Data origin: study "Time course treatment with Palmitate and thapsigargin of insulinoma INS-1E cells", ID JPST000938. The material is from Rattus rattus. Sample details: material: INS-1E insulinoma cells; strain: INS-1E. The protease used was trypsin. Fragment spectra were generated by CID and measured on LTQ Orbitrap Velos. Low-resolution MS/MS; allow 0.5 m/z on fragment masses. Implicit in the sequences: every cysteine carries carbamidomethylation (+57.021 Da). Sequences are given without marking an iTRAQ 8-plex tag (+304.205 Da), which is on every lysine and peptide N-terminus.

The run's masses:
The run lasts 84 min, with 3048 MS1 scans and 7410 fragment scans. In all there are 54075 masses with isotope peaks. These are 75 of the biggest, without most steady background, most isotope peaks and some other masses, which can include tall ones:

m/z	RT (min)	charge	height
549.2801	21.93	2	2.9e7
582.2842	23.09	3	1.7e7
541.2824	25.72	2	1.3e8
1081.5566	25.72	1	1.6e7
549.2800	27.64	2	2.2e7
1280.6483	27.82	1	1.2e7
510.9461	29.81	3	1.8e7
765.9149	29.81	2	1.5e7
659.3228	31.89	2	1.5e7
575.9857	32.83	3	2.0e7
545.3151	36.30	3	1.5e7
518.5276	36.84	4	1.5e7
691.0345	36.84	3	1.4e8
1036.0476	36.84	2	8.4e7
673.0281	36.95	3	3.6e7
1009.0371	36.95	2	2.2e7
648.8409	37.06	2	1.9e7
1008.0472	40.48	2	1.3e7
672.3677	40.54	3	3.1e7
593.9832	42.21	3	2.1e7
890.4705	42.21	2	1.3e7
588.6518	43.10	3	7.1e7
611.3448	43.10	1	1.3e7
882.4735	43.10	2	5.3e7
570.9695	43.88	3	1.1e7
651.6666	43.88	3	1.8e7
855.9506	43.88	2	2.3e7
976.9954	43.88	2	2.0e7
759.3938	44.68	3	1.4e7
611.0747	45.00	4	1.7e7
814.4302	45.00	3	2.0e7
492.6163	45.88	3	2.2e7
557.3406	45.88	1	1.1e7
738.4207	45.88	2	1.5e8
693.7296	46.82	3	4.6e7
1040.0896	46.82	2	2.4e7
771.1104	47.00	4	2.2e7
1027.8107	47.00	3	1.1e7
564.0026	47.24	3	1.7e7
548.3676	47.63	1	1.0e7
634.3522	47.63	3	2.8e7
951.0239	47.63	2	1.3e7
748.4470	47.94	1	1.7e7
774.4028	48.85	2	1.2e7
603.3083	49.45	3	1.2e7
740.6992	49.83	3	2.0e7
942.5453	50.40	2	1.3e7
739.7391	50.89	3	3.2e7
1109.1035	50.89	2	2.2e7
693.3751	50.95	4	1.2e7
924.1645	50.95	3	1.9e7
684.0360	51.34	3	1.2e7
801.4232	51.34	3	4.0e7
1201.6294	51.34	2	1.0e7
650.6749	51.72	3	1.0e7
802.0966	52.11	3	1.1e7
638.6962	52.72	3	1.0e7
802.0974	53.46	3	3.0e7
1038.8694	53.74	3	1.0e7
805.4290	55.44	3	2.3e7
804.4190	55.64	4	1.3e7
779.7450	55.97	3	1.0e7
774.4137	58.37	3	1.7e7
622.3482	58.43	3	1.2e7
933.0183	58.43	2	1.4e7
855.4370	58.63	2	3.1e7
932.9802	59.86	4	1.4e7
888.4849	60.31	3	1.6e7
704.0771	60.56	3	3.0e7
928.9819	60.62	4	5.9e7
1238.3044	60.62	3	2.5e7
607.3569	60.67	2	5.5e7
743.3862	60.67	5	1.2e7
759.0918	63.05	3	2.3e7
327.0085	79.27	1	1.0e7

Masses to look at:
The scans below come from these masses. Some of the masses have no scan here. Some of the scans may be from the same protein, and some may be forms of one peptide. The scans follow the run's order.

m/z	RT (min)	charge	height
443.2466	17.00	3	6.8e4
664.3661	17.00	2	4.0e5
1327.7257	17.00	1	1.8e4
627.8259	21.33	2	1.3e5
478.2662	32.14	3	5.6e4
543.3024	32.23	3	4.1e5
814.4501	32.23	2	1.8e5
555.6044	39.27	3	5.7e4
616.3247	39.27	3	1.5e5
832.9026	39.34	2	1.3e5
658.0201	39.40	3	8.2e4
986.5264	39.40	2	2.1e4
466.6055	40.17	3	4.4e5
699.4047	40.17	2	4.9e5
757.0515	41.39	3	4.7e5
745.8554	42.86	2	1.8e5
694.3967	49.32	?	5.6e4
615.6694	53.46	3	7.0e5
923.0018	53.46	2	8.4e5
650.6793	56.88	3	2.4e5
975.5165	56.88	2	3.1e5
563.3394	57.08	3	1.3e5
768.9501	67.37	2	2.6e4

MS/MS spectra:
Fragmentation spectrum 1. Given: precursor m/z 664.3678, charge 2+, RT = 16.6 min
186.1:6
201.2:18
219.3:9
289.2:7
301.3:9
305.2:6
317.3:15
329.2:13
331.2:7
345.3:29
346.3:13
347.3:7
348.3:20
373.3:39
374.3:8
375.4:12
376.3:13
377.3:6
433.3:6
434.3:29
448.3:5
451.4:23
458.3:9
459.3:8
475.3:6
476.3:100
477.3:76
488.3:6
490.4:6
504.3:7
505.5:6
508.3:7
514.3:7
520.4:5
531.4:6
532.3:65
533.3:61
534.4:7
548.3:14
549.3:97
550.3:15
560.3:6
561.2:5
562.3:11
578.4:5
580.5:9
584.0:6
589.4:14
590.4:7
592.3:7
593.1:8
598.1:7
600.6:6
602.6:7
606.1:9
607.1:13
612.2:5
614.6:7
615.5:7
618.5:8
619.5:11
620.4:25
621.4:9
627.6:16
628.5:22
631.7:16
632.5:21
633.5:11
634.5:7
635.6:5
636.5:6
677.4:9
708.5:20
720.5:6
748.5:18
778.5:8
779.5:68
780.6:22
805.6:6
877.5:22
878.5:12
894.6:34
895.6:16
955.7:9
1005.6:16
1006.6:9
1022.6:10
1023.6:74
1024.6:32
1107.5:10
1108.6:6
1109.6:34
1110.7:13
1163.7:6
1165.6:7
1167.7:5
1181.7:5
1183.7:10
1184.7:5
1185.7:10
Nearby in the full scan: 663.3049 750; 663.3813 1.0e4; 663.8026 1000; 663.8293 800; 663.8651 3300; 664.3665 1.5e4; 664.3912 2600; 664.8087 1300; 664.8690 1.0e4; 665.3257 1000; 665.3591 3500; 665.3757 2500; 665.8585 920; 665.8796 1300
Proposed peptides: {"EDAGAEK": "almost certain"}
Protein: Protein unc-45 homolog A (Unc45a, Q32PZ3, Rattus norvegicus)
Explained peaks: b2 = 549.3 | y5 = 779.5 | y6 = 894.6 | b1 = 434.3 | b3 = 620.4 | y1 = 451.4 | b6 or y6-NH3 = 877.5 | y5 iso1 = 780.6 | y4 = 708.5 | b5 = 748.5 | y6 iso1 = 895.6 | b2 iso1 = 550.3 | y2 = 580.5 | b4 = 677.4 | b3 iso1 = 621.4 | a3 = 592.3 | b2-H2O = 531.4 | y1-H2O = 433.3

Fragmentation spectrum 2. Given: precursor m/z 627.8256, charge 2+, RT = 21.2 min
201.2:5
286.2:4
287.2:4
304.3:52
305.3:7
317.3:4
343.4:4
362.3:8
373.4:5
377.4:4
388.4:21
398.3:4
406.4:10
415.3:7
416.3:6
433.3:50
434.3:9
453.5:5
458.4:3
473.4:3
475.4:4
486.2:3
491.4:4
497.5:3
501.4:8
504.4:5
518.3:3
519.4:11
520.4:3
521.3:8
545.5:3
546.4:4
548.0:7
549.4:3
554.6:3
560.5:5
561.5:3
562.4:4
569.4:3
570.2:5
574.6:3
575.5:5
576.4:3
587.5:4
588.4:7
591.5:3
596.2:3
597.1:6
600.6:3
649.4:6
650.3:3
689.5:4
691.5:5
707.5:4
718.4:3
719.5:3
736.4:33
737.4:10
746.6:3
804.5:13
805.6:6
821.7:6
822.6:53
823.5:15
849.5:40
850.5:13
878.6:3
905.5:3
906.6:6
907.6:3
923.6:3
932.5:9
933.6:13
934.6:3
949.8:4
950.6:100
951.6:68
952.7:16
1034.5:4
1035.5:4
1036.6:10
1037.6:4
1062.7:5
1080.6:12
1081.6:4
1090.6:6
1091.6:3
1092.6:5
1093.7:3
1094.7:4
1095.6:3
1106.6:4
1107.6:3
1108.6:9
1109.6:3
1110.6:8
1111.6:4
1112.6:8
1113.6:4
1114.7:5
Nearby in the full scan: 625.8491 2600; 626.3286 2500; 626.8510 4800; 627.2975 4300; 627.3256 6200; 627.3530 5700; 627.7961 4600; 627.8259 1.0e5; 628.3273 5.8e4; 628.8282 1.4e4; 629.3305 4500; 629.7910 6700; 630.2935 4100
Proposed peptides: {"TLSTDEER": "almost certain"}
Protein: Telomere-associated protein RIF1 (Rif1, A0A8I6AHX2, Rattus norvegicus)
Explained peaks: b5 = 822.6 | y2 = 304.3 | y3 = 433.3 | y7 = 849.5 | y6 = 736.4 | b5 iso1 = 823.5 | b6-H2O = 933.6 | y7 iso1 = 850.5 | b5-H2O = 804.5 | b7 = 1080.6 | b2 = 519.4 | b1 = 406.4 | y6 iso1 = 737.4 | y3 iso1 = 434.3 | b2-H2O = 501.4 | y3-H2O = 415.3 | b3-H2O = 588.4 | y5 = 649.4 | b5-H2O iso1 = 805.6 | b7-H2O = 1062.7 | b7 iso1 = 1081.6 | a2 = 491.4 | y2-NH3 = 287.2 | b4-H2O = 689.5 | y2-H2O = 286.2 | b4 = 707.5 | b2 iso1 = 520.4 | y6-H2O = 718.4 | b6-H2O iso1 = 934.6 | y5 iso1 = 650.3

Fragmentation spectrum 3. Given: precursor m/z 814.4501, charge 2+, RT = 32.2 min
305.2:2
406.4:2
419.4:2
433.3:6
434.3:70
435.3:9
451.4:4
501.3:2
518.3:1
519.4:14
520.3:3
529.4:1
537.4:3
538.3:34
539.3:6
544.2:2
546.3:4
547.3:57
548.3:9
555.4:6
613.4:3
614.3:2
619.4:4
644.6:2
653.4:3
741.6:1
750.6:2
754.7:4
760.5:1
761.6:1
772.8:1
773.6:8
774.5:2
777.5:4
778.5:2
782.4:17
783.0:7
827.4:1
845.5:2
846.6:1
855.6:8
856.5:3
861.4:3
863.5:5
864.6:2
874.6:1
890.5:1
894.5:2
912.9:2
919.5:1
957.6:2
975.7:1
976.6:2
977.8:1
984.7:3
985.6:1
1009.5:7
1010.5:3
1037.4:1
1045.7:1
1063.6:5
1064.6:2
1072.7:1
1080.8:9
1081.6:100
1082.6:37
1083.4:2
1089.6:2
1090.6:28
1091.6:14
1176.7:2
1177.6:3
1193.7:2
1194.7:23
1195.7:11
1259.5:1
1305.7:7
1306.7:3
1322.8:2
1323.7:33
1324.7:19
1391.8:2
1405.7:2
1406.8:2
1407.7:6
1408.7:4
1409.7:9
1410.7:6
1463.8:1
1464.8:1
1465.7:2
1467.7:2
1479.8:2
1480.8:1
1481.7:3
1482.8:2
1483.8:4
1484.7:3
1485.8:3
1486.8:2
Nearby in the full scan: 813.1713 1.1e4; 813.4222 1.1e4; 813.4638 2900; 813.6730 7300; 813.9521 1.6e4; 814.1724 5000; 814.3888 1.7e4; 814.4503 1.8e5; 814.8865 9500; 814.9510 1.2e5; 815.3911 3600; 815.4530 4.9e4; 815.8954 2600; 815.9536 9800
Proposed peptides: {"EIPETTDSK": "almost certain"}
Protein: 17S U2 SnRNP complex component HTATSF1 (Htatsf1, A6KSQ2, Rattus norvegicus)
Explained peaks: y7 = 1081.6 | b1 = 434.3 | b2 = 547.3 | y7 iso1 = 1082.6 | y2 = 538.3 | b7 = 1090.6 | y8 = 1194.7 | a2 = 519.4 | b7 iso1 = 1091.6 | y8 iso1 = 1195.7 | b1 iso1 = 435.3 | b2 iso1 = 548.3 | b4 = 773.6 | y5 = 855.6 | y2 iso1 = 539.3 | y1-H2O = 433.3 | y7-H2O = 1063.6 | y1 = 451.4 | b8 = 1177.6 | y6 = 984.7 | y3 = 653.4 | b6-H2O = 957.6 | b4 iso1 = 774.5 | y6 iso1 = 985.6

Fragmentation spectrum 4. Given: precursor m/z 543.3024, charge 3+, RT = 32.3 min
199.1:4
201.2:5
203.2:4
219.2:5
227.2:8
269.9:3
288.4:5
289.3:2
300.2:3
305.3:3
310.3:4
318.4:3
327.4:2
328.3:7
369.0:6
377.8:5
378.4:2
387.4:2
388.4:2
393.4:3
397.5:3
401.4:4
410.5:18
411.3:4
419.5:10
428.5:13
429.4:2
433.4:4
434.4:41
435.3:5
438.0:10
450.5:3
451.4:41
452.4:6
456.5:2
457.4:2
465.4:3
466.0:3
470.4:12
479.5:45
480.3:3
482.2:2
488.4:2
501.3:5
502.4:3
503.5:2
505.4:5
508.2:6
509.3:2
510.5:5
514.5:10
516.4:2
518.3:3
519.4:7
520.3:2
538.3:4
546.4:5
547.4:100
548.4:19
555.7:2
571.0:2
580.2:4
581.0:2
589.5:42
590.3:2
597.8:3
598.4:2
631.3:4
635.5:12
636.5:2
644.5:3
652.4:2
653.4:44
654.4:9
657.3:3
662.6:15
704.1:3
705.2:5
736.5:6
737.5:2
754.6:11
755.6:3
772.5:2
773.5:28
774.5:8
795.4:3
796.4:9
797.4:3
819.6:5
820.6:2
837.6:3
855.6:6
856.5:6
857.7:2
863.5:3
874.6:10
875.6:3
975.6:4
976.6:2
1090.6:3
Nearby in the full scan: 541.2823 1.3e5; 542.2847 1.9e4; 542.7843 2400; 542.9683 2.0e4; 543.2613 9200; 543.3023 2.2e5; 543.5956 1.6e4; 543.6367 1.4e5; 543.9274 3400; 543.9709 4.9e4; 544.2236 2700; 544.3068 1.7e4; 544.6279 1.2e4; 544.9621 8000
The same neutral mass as scan 3, at another charge and at about the same time. Shared peaks include that scan's b1, b2, b4, b7, y1, y3 and y5.
Proposed peptides: {"EIPETTDSK": "almost certain"}
Protein: 17S U2 SnRNP complex component HTATSF1 (Htatsf1, A6KSQ2, Rattus norvegicus)
Explained peaks: b2 = 547.4 | b6-H2O(2+) = 479.5 | y3 = 653.4 | b8(2+) = 589.5 | y1 = 451.4 | b1 = 434.4 | b4 = 773.5 | b2 iso1 = 548.4 | y5(2+) = 428.5 | y3-H2O = 635.5 | y4 = 754.6 | b5 = 874.6 | b5(2+) = 438.0 | y5-H2O(2+) = 419.5 | y3 iso1 = 654.4 | b4 iso1 = 774.5 | a2 = 519.4 | y1 iso1 = 452.4 | y5 = 855.6 | b1 iso1 = 435.3 | y4(2+) = 377.8 | y1-H2O = 433.4 | b6 = 975.6 | b5 iso1 = 875.6 | y4 iso1 = 755.6 | b3 = 644.5 | b7 = 1090.6 | b6 iso1 = 976.6

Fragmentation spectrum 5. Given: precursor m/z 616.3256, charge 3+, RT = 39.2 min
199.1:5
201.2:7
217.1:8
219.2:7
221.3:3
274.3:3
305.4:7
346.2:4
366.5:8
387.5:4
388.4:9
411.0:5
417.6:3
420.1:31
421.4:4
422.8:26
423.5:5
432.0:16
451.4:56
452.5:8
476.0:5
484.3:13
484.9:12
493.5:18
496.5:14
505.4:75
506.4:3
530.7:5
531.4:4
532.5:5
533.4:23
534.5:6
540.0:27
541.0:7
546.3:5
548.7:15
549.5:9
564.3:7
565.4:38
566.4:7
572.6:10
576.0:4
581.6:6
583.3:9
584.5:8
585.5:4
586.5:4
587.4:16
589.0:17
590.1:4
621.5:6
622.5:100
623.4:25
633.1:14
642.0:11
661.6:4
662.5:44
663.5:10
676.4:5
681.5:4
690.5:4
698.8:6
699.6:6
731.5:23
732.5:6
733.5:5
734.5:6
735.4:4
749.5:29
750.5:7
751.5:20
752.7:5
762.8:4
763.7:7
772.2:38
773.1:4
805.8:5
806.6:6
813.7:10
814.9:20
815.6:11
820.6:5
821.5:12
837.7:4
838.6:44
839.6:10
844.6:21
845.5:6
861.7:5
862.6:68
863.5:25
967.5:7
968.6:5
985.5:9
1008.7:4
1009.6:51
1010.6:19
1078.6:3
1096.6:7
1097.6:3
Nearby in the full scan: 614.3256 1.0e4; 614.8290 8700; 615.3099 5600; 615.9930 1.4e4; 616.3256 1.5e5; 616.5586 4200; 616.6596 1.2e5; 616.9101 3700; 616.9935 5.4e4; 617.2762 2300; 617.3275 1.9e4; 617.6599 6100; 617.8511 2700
Proposed peptides: {"DIESLM(+15.99)SEGNK": "almost certain"}
Protein: Kinesin family member 13B (Kif13b, A0ABK0LK29, Rattus norvegicus)
Explained peaks: y3 = 622.5 | a2 or b6(2+) = 505.4 | b5 = 862.6 | y1 = 451.4 | b6 = 1009.6 | b3 = 662.5 | y5 = 838.6 | y2 = 565.4 | y5(2+) = 420.1 | b4 = 749.5 | b7-H2O(2+) = 540.0 | b5-H2O(2+) = 422.8 | y3 iso1 = 623.4 | b5 iso1 = 863.5 | b2 = 533.4 | b4-H2O = 731.5 | b5-H2O = 844.6 | y4 = 751.5 | b6 iso1 = 1010.6 | y6(2+) = 493.5 | b5(2+) = 432.0 | b6-H2O(2+) = 496.5 | b9-H2O(2+) = 633.1 | y5-NH3 = 821.5 | b9(2+) = 642.0 | y5 iso1 = 839.6 | b3 iso1 = 663.5 | y6 = 985.5 | y1 iso1 = 452.5 | b4 iso1 = 750.5 | b7 = 1096.6 | y2 iso1 = 566.4 | y4-NH3 = 734.5 | b2 iso1 = 534.5 | b5-H2O iso1 = 845.5 | b4-H2O iso1 = 732.5 | y4 iso1 = 752.7 | y4-NH3 iso1 = 735.4 | b7-H2O = 1078.6 | b7 iso1 = 1097.6

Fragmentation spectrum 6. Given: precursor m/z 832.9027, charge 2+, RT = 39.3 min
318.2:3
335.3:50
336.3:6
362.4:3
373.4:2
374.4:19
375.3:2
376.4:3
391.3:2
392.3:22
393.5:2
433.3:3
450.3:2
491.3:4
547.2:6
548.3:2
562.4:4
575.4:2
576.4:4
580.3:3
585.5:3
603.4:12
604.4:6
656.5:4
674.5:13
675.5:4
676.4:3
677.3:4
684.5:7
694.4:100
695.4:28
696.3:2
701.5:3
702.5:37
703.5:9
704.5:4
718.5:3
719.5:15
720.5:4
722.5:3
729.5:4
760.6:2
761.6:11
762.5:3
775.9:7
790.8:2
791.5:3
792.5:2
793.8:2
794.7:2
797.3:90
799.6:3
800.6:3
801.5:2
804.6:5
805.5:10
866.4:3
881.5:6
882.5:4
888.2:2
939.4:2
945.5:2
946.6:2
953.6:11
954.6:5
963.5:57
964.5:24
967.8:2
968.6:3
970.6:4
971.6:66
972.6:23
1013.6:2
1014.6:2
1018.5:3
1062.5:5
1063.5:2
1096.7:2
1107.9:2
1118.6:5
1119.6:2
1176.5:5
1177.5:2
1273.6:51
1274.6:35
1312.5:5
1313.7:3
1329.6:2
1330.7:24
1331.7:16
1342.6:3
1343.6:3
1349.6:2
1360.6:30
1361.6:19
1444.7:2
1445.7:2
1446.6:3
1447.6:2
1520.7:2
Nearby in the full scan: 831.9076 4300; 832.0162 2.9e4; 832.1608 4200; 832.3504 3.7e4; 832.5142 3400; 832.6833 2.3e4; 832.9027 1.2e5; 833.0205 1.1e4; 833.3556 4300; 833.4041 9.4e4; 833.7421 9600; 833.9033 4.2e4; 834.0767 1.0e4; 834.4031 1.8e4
Proposed peptides: {"SPNVPGDFPDCR": "almost certain"}
Protein: POP1 homolog, ribonuclease P/MRP subunit (Pop1, D4AE75, Rattus norvegicus)
Explained peaks: y5 = 694.4 | b7 = 971.6 | y8 = 963.5 | y11 = 1273.6 | y2 = 335.3 | b4 = 702.5 | y11 iso1 = 1274.6 | y5 iso1 = 695.4 | y8 iso1 = 964.5 | b10 = 1330.7 | b7 iso1 = 972.6 | b1 = 392.3 | b10 iso1 = 1331.7 | a4 = 674.5 | b3 = 603.4 | b7-H2O = 953.6 | b4 iso1 = 703.5 | b4-H2O = 684.5 | y4 = 547.2 | b8 = 1118.6 | y9 = 1062.5 | y5-NH3 = 677.3 | y7 = 866.4 | b3-H2O = 585.5 | y2-NH3 = 318.2 | y3-NH3 = 433.3 | b5 = 799.6 | b8 iso1 = 1119.6 | y9 iso1 = 1063.5 | b1 iso1 = 393.5 | y4 iso1 = 548.3 | y8-H2O = 945.5 | y3 = 450.3

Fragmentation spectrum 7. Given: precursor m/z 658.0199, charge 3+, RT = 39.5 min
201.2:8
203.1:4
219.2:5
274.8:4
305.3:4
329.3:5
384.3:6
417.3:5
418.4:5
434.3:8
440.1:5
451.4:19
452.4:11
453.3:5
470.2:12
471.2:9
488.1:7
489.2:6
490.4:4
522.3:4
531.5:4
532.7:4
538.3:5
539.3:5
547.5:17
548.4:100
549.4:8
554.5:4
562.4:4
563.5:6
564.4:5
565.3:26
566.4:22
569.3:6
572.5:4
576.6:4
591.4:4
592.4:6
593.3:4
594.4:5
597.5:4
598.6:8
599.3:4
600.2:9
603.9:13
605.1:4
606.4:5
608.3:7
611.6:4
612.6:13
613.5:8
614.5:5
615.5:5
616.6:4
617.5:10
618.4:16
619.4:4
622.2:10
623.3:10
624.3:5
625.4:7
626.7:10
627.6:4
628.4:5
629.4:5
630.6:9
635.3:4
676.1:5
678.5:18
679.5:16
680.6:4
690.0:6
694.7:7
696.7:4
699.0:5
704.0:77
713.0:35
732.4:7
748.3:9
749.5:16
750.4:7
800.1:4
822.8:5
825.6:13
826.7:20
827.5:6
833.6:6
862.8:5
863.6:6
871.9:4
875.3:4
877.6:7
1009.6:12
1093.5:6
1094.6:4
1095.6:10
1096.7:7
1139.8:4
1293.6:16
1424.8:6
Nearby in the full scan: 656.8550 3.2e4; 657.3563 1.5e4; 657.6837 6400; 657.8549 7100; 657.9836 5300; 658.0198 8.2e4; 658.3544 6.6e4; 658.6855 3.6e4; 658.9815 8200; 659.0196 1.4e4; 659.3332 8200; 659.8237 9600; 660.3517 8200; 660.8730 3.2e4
Proposed peptides: {"ELANM(+15.99)DTESIPK": "almost certain"}
Protein: G-protein coupled receptor-associated sorting protein 1 (Gprasp1, Q920R4, Rattus norvegicus)
Explained peaks: y2 or b7(2+) = 548.4 | b10-H2O(2+) = 704.0 | b10(2+) = 713.0 | y1 = 451.4 | y7(2+) or b2 = 547.5 | b3 = 618.4 | b9-H2O = 1293.6 | b8-H2O(2+) = 603.9 | b7 = 1095.6 | y4 = 748.3 | b1 = 434.3 | y5 = 877.6 | b4 = 732.4 | b7 iso1 = 1096.7 | b10 = 1424.8 | y7 = 1093.5 | y7 iso1 = 1094.6 | b3 iso1 = 619.4

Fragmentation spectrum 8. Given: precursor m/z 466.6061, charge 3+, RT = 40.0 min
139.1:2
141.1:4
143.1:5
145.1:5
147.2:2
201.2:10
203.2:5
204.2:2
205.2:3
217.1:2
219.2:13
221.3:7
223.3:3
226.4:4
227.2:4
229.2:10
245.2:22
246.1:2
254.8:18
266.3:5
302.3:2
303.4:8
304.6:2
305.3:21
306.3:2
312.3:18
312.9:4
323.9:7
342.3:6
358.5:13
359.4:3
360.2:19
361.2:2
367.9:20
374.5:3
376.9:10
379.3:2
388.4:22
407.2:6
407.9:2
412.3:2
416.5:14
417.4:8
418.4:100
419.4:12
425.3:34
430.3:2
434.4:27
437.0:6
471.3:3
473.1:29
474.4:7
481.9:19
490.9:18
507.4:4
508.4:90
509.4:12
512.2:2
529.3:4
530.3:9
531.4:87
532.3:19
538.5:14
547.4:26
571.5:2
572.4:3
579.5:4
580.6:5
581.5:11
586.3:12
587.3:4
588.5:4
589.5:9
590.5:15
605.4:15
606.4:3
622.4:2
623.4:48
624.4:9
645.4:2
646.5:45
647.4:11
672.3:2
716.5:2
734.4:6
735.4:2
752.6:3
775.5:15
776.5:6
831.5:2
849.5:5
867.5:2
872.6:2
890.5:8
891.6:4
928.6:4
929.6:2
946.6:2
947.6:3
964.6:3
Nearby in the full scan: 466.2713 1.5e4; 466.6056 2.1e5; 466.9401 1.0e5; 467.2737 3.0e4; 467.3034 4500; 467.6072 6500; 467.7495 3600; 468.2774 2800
Proposed peptides: {"LLDEDGK": "almost certain"}
Protein: Beta-glucuronidase (Gusb, P06760, Rattus norvegicus)
Explained peaks: b1 = 418.4 | y2 = 508.4 | b2 = 531.4 | y3 = 623.4 | b3 = 646.5 | y5-H2O(2+) = 425.3 | y5(2+) or y1-NH3 = 434.4 | b4(2+) = 388.4 | y4-H2O(2+) = 367.9 | y6-H2O(2+) = 481.9 | b2 iso1 = 532.3 | y2(2+) = 254.8 | y6(2+) = 490.9 | y3(2+) = 312.3 | b4 = 775.5 | y3-H2O = 605.4 | b1 iso1 = 419.4 | y2 iso1 = 509.4 | b3 iso1 = 647.4 | y4(2+) = 376.9 | y3 iso1 = 624.4 | b5 = 890.5 | b4 iso1 = 776.5 | y4-H2O = 734.4 | y5-H2O = 849.5 | b5 iso1 = 891.6 | y4 = 752.6 | b6 = 947.6 | y5 = 867.5 | y4-H2O iso1 = 735.4

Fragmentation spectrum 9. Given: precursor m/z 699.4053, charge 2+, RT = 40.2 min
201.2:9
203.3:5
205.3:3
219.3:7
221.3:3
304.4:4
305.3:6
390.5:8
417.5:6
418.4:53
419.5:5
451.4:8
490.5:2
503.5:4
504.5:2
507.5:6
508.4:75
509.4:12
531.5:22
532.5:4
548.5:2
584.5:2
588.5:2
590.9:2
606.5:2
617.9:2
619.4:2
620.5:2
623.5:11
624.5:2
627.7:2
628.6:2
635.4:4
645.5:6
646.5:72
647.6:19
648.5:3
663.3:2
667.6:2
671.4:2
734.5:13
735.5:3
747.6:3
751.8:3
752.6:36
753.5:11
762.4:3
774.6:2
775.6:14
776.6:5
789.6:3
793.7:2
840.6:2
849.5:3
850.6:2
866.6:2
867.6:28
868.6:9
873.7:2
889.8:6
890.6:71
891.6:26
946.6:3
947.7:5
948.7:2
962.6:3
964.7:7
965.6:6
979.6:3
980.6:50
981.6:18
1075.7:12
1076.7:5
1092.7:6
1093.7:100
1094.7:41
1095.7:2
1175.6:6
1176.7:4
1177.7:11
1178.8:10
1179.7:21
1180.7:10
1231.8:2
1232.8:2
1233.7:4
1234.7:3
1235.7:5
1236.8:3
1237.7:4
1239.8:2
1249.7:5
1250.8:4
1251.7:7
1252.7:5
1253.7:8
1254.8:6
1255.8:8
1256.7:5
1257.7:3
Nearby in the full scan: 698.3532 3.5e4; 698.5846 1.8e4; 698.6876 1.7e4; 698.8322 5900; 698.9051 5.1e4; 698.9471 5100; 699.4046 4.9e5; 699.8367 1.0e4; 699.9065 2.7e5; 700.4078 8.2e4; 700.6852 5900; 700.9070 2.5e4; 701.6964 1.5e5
The same neutral mass as scan 8, at another charge and at about the same time. Recurring here: scan 8's b3, b4, b5, b6, y2, y3, y4 and y5.
Proposed peptides: {"LLDEDGK": "almost certain"}
Protein: Beta-glucuronidase (Gusb, P06760, Rattus norvegicus)
Explained peaks: y2 = 508.4 | b3 = 646.5 | b5 = 890.6 | b1 = 418.4 | y6 = 980.6 | y4 = 752.6 | y5 = 867.6 | b5 iso1 = 891.6 | b2 = 531.5 | b3 iso1 = 647.6 | y6 iso1 = 981.6 | b4 = 775.6 | y4-H2O = 734.5 | y2 iso1 = 509.4 | y4 iso1 = 753.5 | y3 = 623.5 | y5 iso1 = 868.6 | a1 = 390.5 | y1 = 451.4 | b6 = 947.7 | b1 iso1 = 419.5 | b4 iso1 = 776.6 | b2 iso1 = 532.5 | a2 = 503.5 | y6-H2O = 962.6 | a4 = 747.6 | y5-H2O = 849.5 | y3 iso1 = 624.5 | b6 iso1 = 948.7 | y2-H2O = 490.5

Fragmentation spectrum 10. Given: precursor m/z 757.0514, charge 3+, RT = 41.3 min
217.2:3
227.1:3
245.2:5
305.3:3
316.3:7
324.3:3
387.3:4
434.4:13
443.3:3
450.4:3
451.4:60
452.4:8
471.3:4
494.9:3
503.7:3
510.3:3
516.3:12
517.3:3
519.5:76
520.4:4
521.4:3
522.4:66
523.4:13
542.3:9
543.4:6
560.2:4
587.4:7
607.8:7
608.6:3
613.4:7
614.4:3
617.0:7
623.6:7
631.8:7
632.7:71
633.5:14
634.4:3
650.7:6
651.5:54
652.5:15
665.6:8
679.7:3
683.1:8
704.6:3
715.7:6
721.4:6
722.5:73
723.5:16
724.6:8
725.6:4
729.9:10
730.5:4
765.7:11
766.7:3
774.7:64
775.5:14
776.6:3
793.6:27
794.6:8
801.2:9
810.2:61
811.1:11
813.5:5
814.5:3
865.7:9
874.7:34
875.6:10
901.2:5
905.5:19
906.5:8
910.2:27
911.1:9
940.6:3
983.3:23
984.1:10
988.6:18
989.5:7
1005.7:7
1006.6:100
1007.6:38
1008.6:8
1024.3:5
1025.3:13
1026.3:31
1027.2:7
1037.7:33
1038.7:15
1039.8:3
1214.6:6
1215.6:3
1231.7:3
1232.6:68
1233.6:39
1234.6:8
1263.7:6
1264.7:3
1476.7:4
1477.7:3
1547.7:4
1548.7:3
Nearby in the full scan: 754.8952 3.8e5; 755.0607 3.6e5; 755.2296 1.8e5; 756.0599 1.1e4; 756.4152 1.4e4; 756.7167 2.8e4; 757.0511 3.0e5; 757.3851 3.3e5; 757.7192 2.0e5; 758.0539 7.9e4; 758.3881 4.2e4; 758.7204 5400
Proposed peptides: {"ET(-18.01)DGSETPEPFAAEAK": "less likely", "ETD(-18.01)GSETPEPFAAEAK": "less likely", "ETDGSE(-18.01)TPEPFAAEAK": "less likely", "ETDGS(-18.01)ETPEPFAAEAK": "less likely"}
Positional isomers that this scan does not fully resolve.
Protein: Staphylococcal nuclease domain-containing protein 1 (Snd1, Q66X93, Rattus norvegicus), if the peptide is right
Explained peaks, assuming the first: b7 = 1006.6 | y7(2+) = 519.5 | y4 = 722.5 | y9(2+) = 632.7 | b9 = 1232.6 | y2 = 522.4 | b12(2+) = 774.7 | b13(2+) = 810.2 | y1 = 451.4 | y3 = 651.5 | b9 iso1 = 1233.6 | b7 iso1 = 1007.6 | b14(2+) = 874.7 | y7 = 1037.7 | b15(2+) = 910.2 | y5 = 793.6 | b6 = 905.5 | b7-H2O = 988.6 | y4 iso1 = 723.5 | y3 iso1 = 652.5 | y7 iso1 = 1038.7 | y2 iso1 = 523.4 | b1 = 434.4 | b12-H2O(2+) = 765.7 | b11-H2O(2+) = 729.9 | b13-H2O(2+) = 801.2 | b14-H2O(2+) = 865.7 | y5 iso1 = 794.6 | y10(2+) = 683.1 | b10(2+) = 665.6 | y1 iso1 = 452.4 | b6 iso1 = 906.5 | b9-H2O(2+) = 607.8 | b9(2+) = 617.0 | b7-H2O iso1 = 989.5 | b9-H2O = 1214.6 | b11 = 1476.7 | b12 = 1547.7 | b11 iso1 = 1477.7 | b12 iso1 = 1548.7 | b9-H2O iso1 = 1215.6 | y4-H2O = 704.6 | y6 = 940.6

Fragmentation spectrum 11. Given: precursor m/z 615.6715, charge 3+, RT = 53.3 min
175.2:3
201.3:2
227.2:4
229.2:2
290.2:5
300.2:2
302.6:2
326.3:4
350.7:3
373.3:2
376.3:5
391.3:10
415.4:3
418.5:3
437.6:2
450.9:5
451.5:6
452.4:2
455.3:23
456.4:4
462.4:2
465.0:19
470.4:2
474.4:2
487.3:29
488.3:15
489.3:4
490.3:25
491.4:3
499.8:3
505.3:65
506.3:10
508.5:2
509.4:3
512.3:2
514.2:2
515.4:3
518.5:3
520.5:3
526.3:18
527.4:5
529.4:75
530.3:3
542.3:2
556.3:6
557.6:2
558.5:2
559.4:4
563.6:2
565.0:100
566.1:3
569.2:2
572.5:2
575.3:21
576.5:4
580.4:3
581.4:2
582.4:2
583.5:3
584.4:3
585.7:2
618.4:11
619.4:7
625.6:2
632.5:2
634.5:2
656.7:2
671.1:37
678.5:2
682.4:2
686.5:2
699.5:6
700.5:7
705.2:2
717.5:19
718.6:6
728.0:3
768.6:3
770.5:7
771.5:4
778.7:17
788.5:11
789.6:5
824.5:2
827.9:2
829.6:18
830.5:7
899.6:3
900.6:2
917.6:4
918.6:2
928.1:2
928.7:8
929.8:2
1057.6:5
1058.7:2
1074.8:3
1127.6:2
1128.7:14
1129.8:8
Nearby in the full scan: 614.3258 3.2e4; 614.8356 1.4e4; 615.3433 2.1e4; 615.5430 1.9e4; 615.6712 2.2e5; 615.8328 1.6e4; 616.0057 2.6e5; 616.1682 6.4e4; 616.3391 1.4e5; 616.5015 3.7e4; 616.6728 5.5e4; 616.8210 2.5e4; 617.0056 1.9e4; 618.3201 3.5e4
Proposed peptides: {"ANIPEVEAVLNTDR": "almost certain"}
Protein: Transient receptor potential cation channel, subfamily C, member 4 associated protein (Trpc4ap, A6KI52, Rattus norvegicus)
Explained peaks: b8(2+) = 565.0 | b7(2+) = 529.4 | y4 = 505.3 | b10(2+) = 671.1 | y4-H2O = 487.3 | b2 = 490.3 | b6(2+) = 465.0 | y6 = 717.5 | b5 = 829.6 | b12(2+) = 778.7 | b8 = 1128.7 | y7 = 788.5 | y5 = 618.4 | y4 iso1 = 506.3 | y3 = 391.3 | b8 iso1 = 1129.8 | b6 = 928.7 | b5 iso1 = 830.5 | b4 = 700.5 | y6-H2O = 699.5 | y6 iso1 = 718.6 | b1 = 376.3 | y2 = 290.2 | b7 = 1057.6 | y7 iso1 = 789.6 | y8 = 917.6 | y1 = 175.2 | b2 iso1 = 491.4 | b11(2+) = 728.0 | y8-H2O = 899.6 | b7 iso1 = 1058.7 | b6 iso1 = 929.8 | y8 iso1 = 918.6

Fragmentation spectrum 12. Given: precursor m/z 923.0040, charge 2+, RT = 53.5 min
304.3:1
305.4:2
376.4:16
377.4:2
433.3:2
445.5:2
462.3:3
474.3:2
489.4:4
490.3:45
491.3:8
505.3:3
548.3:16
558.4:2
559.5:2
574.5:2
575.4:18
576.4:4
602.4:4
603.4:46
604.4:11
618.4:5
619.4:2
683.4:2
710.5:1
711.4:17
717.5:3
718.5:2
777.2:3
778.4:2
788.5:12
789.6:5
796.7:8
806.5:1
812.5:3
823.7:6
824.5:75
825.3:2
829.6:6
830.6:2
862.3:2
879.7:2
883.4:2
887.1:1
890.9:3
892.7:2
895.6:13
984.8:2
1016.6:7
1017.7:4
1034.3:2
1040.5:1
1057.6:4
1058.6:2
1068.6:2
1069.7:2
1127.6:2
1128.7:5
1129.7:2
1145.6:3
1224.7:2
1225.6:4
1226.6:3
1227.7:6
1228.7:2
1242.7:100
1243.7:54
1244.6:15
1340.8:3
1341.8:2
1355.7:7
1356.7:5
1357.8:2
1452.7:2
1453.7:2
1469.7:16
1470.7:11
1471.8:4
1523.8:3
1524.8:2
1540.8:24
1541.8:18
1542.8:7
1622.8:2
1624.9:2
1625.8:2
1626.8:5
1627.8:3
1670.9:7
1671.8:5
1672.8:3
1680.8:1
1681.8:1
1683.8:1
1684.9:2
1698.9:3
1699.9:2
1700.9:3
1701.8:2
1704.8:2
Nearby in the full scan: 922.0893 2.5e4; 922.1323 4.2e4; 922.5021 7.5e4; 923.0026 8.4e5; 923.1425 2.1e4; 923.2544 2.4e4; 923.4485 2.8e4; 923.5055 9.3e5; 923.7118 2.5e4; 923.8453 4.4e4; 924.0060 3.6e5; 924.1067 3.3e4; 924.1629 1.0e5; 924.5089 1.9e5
Same neutral mass as scan 11, at another charge and at about the same time. Shared peaks include that scan's b2, b5, b7, b8, y4, y5, y6 and y7.
Proposed peptides: {"ANIPEVEAVLNTDR": "almost certain"}
Protein: Transient receptor potential cation channel, subfamily C, member 4 associated protein (Trpc4ap, A6KI52, Rattus norvegicus)
Explained peaks: y11 = 1242.7 | y11 iso1 = 1243.7 | b3 = 603.4 | b2 = 490.3 | a3 = 575.4 | y13 = 1469.7 | b1 = 376.4 | y7 = 788.5 | y13 iso1 = 1470.7 | b3 iso1 = 604.4 | b2 iso1 = 491.3 | b13 = 1670.9 | y9 = 1016.6 | y12 = 1355.7 | b9 = 1227.7 | b5 = 829.6 | b8 = 1128.7 | y12 iso1 = 1356.7 | b13 iso1 = 1671.8 | y7 iso1 = 789.6 | y5 = 618.4 | y11-NH3 = 1225.6 | b7 = 1057.6 | y9 iso1 = 1017.7 | y10 = 1145.6 | y4 = 505.3 | a2 = 462.3 | b5-NH3 = 812.5 | y11-NH3 iso1 = 1226.6 | b10 = 1340.8 | y6 = 717.5 | y11-H2O = 1224.7 | b4-NH3 = 683.4 | b9 iso1 = 1228.7 | y13-NH3 = 1452.7 | y13-NH3 iso1 = 1453.7 | b5 iso1 = 830.6 | b10 iso1 = 1341.8 | b7 iso1 = 1058.6 | y5 iso1 = 619.4 | b1 iso1 = 377.4 | b8 iso1 = 1129.7

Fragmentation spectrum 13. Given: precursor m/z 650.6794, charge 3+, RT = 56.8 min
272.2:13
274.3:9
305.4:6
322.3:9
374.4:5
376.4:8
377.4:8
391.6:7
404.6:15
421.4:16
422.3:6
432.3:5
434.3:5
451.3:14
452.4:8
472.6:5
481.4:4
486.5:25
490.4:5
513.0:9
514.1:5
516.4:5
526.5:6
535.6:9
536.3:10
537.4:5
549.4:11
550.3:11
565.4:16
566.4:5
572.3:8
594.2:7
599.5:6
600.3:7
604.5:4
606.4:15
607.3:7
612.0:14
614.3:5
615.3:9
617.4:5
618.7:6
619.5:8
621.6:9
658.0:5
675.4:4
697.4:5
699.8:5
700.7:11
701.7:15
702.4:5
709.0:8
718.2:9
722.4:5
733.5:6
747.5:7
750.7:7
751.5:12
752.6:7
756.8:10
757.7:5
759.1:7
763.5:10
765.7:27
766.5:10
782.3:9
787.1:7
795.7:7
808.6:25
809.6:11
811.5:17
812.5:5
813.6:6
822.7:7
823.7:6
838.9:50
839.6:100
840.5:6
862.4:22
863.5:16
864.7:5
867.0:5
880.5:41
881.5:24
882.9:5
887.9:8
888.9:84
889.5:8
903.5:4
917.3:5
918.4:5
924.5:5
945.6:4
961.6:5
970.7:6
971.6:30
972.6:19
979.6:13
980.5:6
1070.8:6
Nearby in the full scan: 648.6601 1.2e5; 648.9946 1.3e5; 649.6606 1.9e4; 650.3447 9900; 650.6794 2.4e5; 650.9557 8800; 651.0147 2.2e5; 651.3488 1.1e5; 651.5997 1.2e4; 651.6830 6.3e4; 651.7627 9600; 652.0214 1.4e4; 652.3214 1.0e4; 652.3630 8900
Proposed peptides: {"FISVGYVDDTQFVR": "almost certain"}
Protein: Class I histocompatibility antigen, Non-RT1.A alpha-1 chain (RT1-Aw2, P15978, Rattus norvegicus)
Explained peaks: b13(2+) = 888.9 | b12(2+) = 838.9 | y7 = 880.5 | b6 = 971.6 | b11(2+) = 765.7 | b5 = 808.6 | y7 iso1 = 881.5 | y7-H2O = 862.4 | b6 iso1 = 972.6 | y3 = 421.4 | b2 = 565.4 | b10(2+) = 701.7 | y8 = 979.6 | b4 = 751.5 | b5 iso1 = 809.6 | y4 = 549.4 | y2 = 274.3 | y10(2+) = 600.3 | b4 iso1 = 752.6 | y8 iso1 = 980.5 | b4-H2O = 733.5 | b7 = 1070.8 | y3 iso1 = 422.3 | b2 iso1 = 566.4 | y8(2+) = 490.4

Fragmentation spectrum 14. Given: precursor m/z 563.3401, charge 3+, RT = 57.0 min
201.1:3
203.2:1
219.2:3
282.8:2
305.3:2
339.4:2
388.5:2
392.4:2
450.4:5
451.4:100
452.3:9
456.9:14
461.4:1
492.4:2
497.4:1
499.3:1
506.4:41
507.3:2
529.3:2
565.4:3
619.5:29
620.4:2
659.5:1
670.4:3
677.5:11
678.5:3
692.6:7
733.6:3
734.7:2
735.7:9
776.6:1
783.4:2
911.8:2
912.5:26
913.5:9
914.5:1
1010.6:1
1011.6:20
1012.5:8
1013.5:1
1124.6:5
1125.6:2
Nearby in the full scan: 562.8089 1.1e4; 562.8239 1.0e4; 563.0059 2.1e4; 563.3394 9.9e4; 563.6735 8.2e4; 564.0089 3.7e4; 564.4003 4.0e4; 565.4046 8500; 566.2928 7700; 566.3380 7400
Proposed peptides: {"N(+0.98)SYLEVLLK": "almost certain"}
Protein: Protein disulfide-isomerase A6 (Pdia6, Q63081, Rattus norvegicus)
Explained peaks: y1 = 451.4 | b6(2+) = 506.4 | b8(2+) = 619.5 | b5 = 912.5 | b6 = 1011.6 | b5(2+) = 456.9 | y3 = 677.5 | b5 iso1 = 913.5 | y1 iso1 = 452.3 | b6 iso1 = 1012.5 | b7 = 1124.6 | b3 = 670.4 | y3 iso1 = 678.5 | b7 iso1 = 1125.6 | b4 = 783.4 | y2(2+) = 282.8 | y4 = 776.6

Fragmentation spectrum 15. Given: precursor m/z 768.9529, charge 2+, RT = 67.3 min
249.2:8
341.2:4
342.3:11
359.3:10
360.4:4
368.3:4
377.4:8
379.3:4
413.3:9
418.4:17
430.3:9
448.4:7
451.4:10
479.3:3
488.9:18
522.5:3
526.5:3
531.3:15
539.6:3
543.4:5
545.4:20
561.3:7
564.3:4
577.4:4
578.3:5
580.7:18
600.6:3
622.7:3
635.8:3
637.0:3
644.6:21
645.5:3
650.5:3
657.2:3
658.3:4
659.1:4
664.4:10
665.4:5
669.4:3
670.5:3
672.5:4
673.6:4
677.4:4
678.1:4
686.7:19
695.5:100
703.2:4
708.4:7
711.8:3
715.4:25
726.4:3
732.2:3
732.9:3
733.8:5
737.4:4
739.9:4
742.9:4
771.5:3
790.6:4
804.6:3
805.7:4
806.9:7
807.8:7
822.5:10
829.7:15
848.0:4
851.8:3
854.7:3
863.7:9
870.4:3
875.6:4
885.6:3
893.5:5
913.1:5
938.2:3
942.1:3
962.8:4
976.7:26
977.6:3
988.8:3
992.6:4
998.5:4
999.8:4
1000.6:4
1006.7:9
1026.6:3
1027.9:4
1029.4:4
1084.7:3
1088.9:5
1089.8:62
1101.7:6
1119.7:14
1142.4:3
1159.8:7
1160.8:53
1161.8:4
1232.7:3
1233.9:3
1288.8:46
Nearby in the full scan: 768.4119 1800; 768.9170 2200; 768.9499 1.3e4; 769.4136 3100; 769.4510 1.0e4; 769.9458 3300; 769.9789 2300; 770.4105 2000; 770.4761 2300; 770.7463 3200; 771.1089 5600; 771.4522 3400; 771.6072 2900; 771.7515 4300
Proposed peptides: {"ILLANFLAQTE": "almost certain"}
Protein: Glucose-6-phosphate isomerase (Gpi, Q6P6V0, Rattus norvegicus)
Explained peaks: b7 = 1089.8 | b8 = 1160.8 | b9 = 1288.8 | b6 = 976.7 | b3 = 644.6 | b1 = 418.4 | b2 = 531.3 | b5 = 829.7 | y10 = 1119.7 | y7 = 822.5 | y3-H2O = 359.3 | y4-H2O = 430.3 | y9 = 1006.7 | y3 = 377.4 | y2 = 249.2 | y4 = 448.4 | y5 = 561.3 | y6 = 708.4 | y10-H2O = 1101.7 | y8 = 893.5 | y5-H2O = 543.4 | y8-H2O = 875.6 | b8 iso1 = 1161.8 | b3 iso1 = 645.5 | b6 iso1 = 977.6

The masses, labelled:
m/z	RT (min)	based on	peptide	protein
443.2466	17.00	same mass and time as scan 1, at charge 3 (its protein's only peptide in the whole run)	EDAGAEK	Unc45a (rests on one peptide)
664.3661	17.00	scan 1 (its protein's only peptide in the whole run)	EDAGAEK	Unc45a (rests on one peptide)
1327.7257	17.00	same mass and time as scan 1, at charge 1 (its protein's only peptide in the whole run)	EDAGAEK	Unc45a (rests on one peptide)
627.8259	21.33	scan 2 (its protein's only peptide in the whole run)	TLSTDEER	Rif1 (rests on one peptide)
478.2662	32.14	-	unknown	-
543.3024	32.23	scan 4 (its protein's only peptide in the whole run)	EIPETTDSK	Htatsf1 (rests on one peptide)
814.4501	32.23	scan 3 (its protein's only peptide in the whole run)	EIPETTDSK	Htatsf1 (rests on one peptide)
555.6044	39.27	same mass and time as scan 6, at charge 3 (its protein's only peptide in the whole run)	SPNVPGDFPDCR	Pop1 (rests on one peptide)
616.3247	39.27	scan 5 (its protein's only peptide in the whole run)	DIESLM(+15.99)SEGNK	Kif13b (rests on one peptide)
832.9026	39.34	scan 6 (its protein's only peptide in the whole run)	SPNVPGDFPDCR	Pop1 (rests on one peptide)
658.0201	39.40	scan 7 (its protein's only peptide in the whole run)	ELANM(+15.99)DTESIPK	Gprasp1 (rests on one peptide)
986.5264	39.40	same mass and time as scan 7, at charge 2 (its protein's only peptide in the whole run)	ELANM(+15.99)DTESIPK	Gprasp1 (rests on one peptide)
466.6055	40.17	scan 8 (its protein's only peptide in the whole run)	LLDEDGK	Gusb (rests on one peptide)
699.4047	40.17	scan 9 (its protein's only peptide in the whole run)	LLDEDGK	Gusb (rests on one peptide)
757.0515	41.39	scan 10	ET(-18.01)DGSETPEPFAAEAK (only a guess)	Snd1, if the peptide is right
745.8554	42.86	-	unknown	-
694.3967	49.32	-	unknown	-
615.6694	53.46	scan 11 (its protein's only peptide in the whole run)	ANIPEVEAVLNTDR	Trpc4ap (rests on one peptide)
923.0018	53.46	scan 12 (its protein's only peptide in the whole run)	ANIPEVEAVLNTDR	Trpc4ap (rests on one peptide)
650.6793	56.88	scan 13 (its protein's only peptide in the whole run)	FISVGYVDDTQFVR	RT1-Aw2 (rests on one peptide)
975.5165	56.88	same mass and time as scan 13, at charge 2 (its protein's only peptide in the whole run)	FISVGYVDDTQFVR	RT1-Aw2 (rests on one peptide)
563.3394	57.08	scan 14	N(+0.98)SYLEVLLK	Pdia6
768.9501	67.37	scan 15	ILLANFLAQTE	Gpi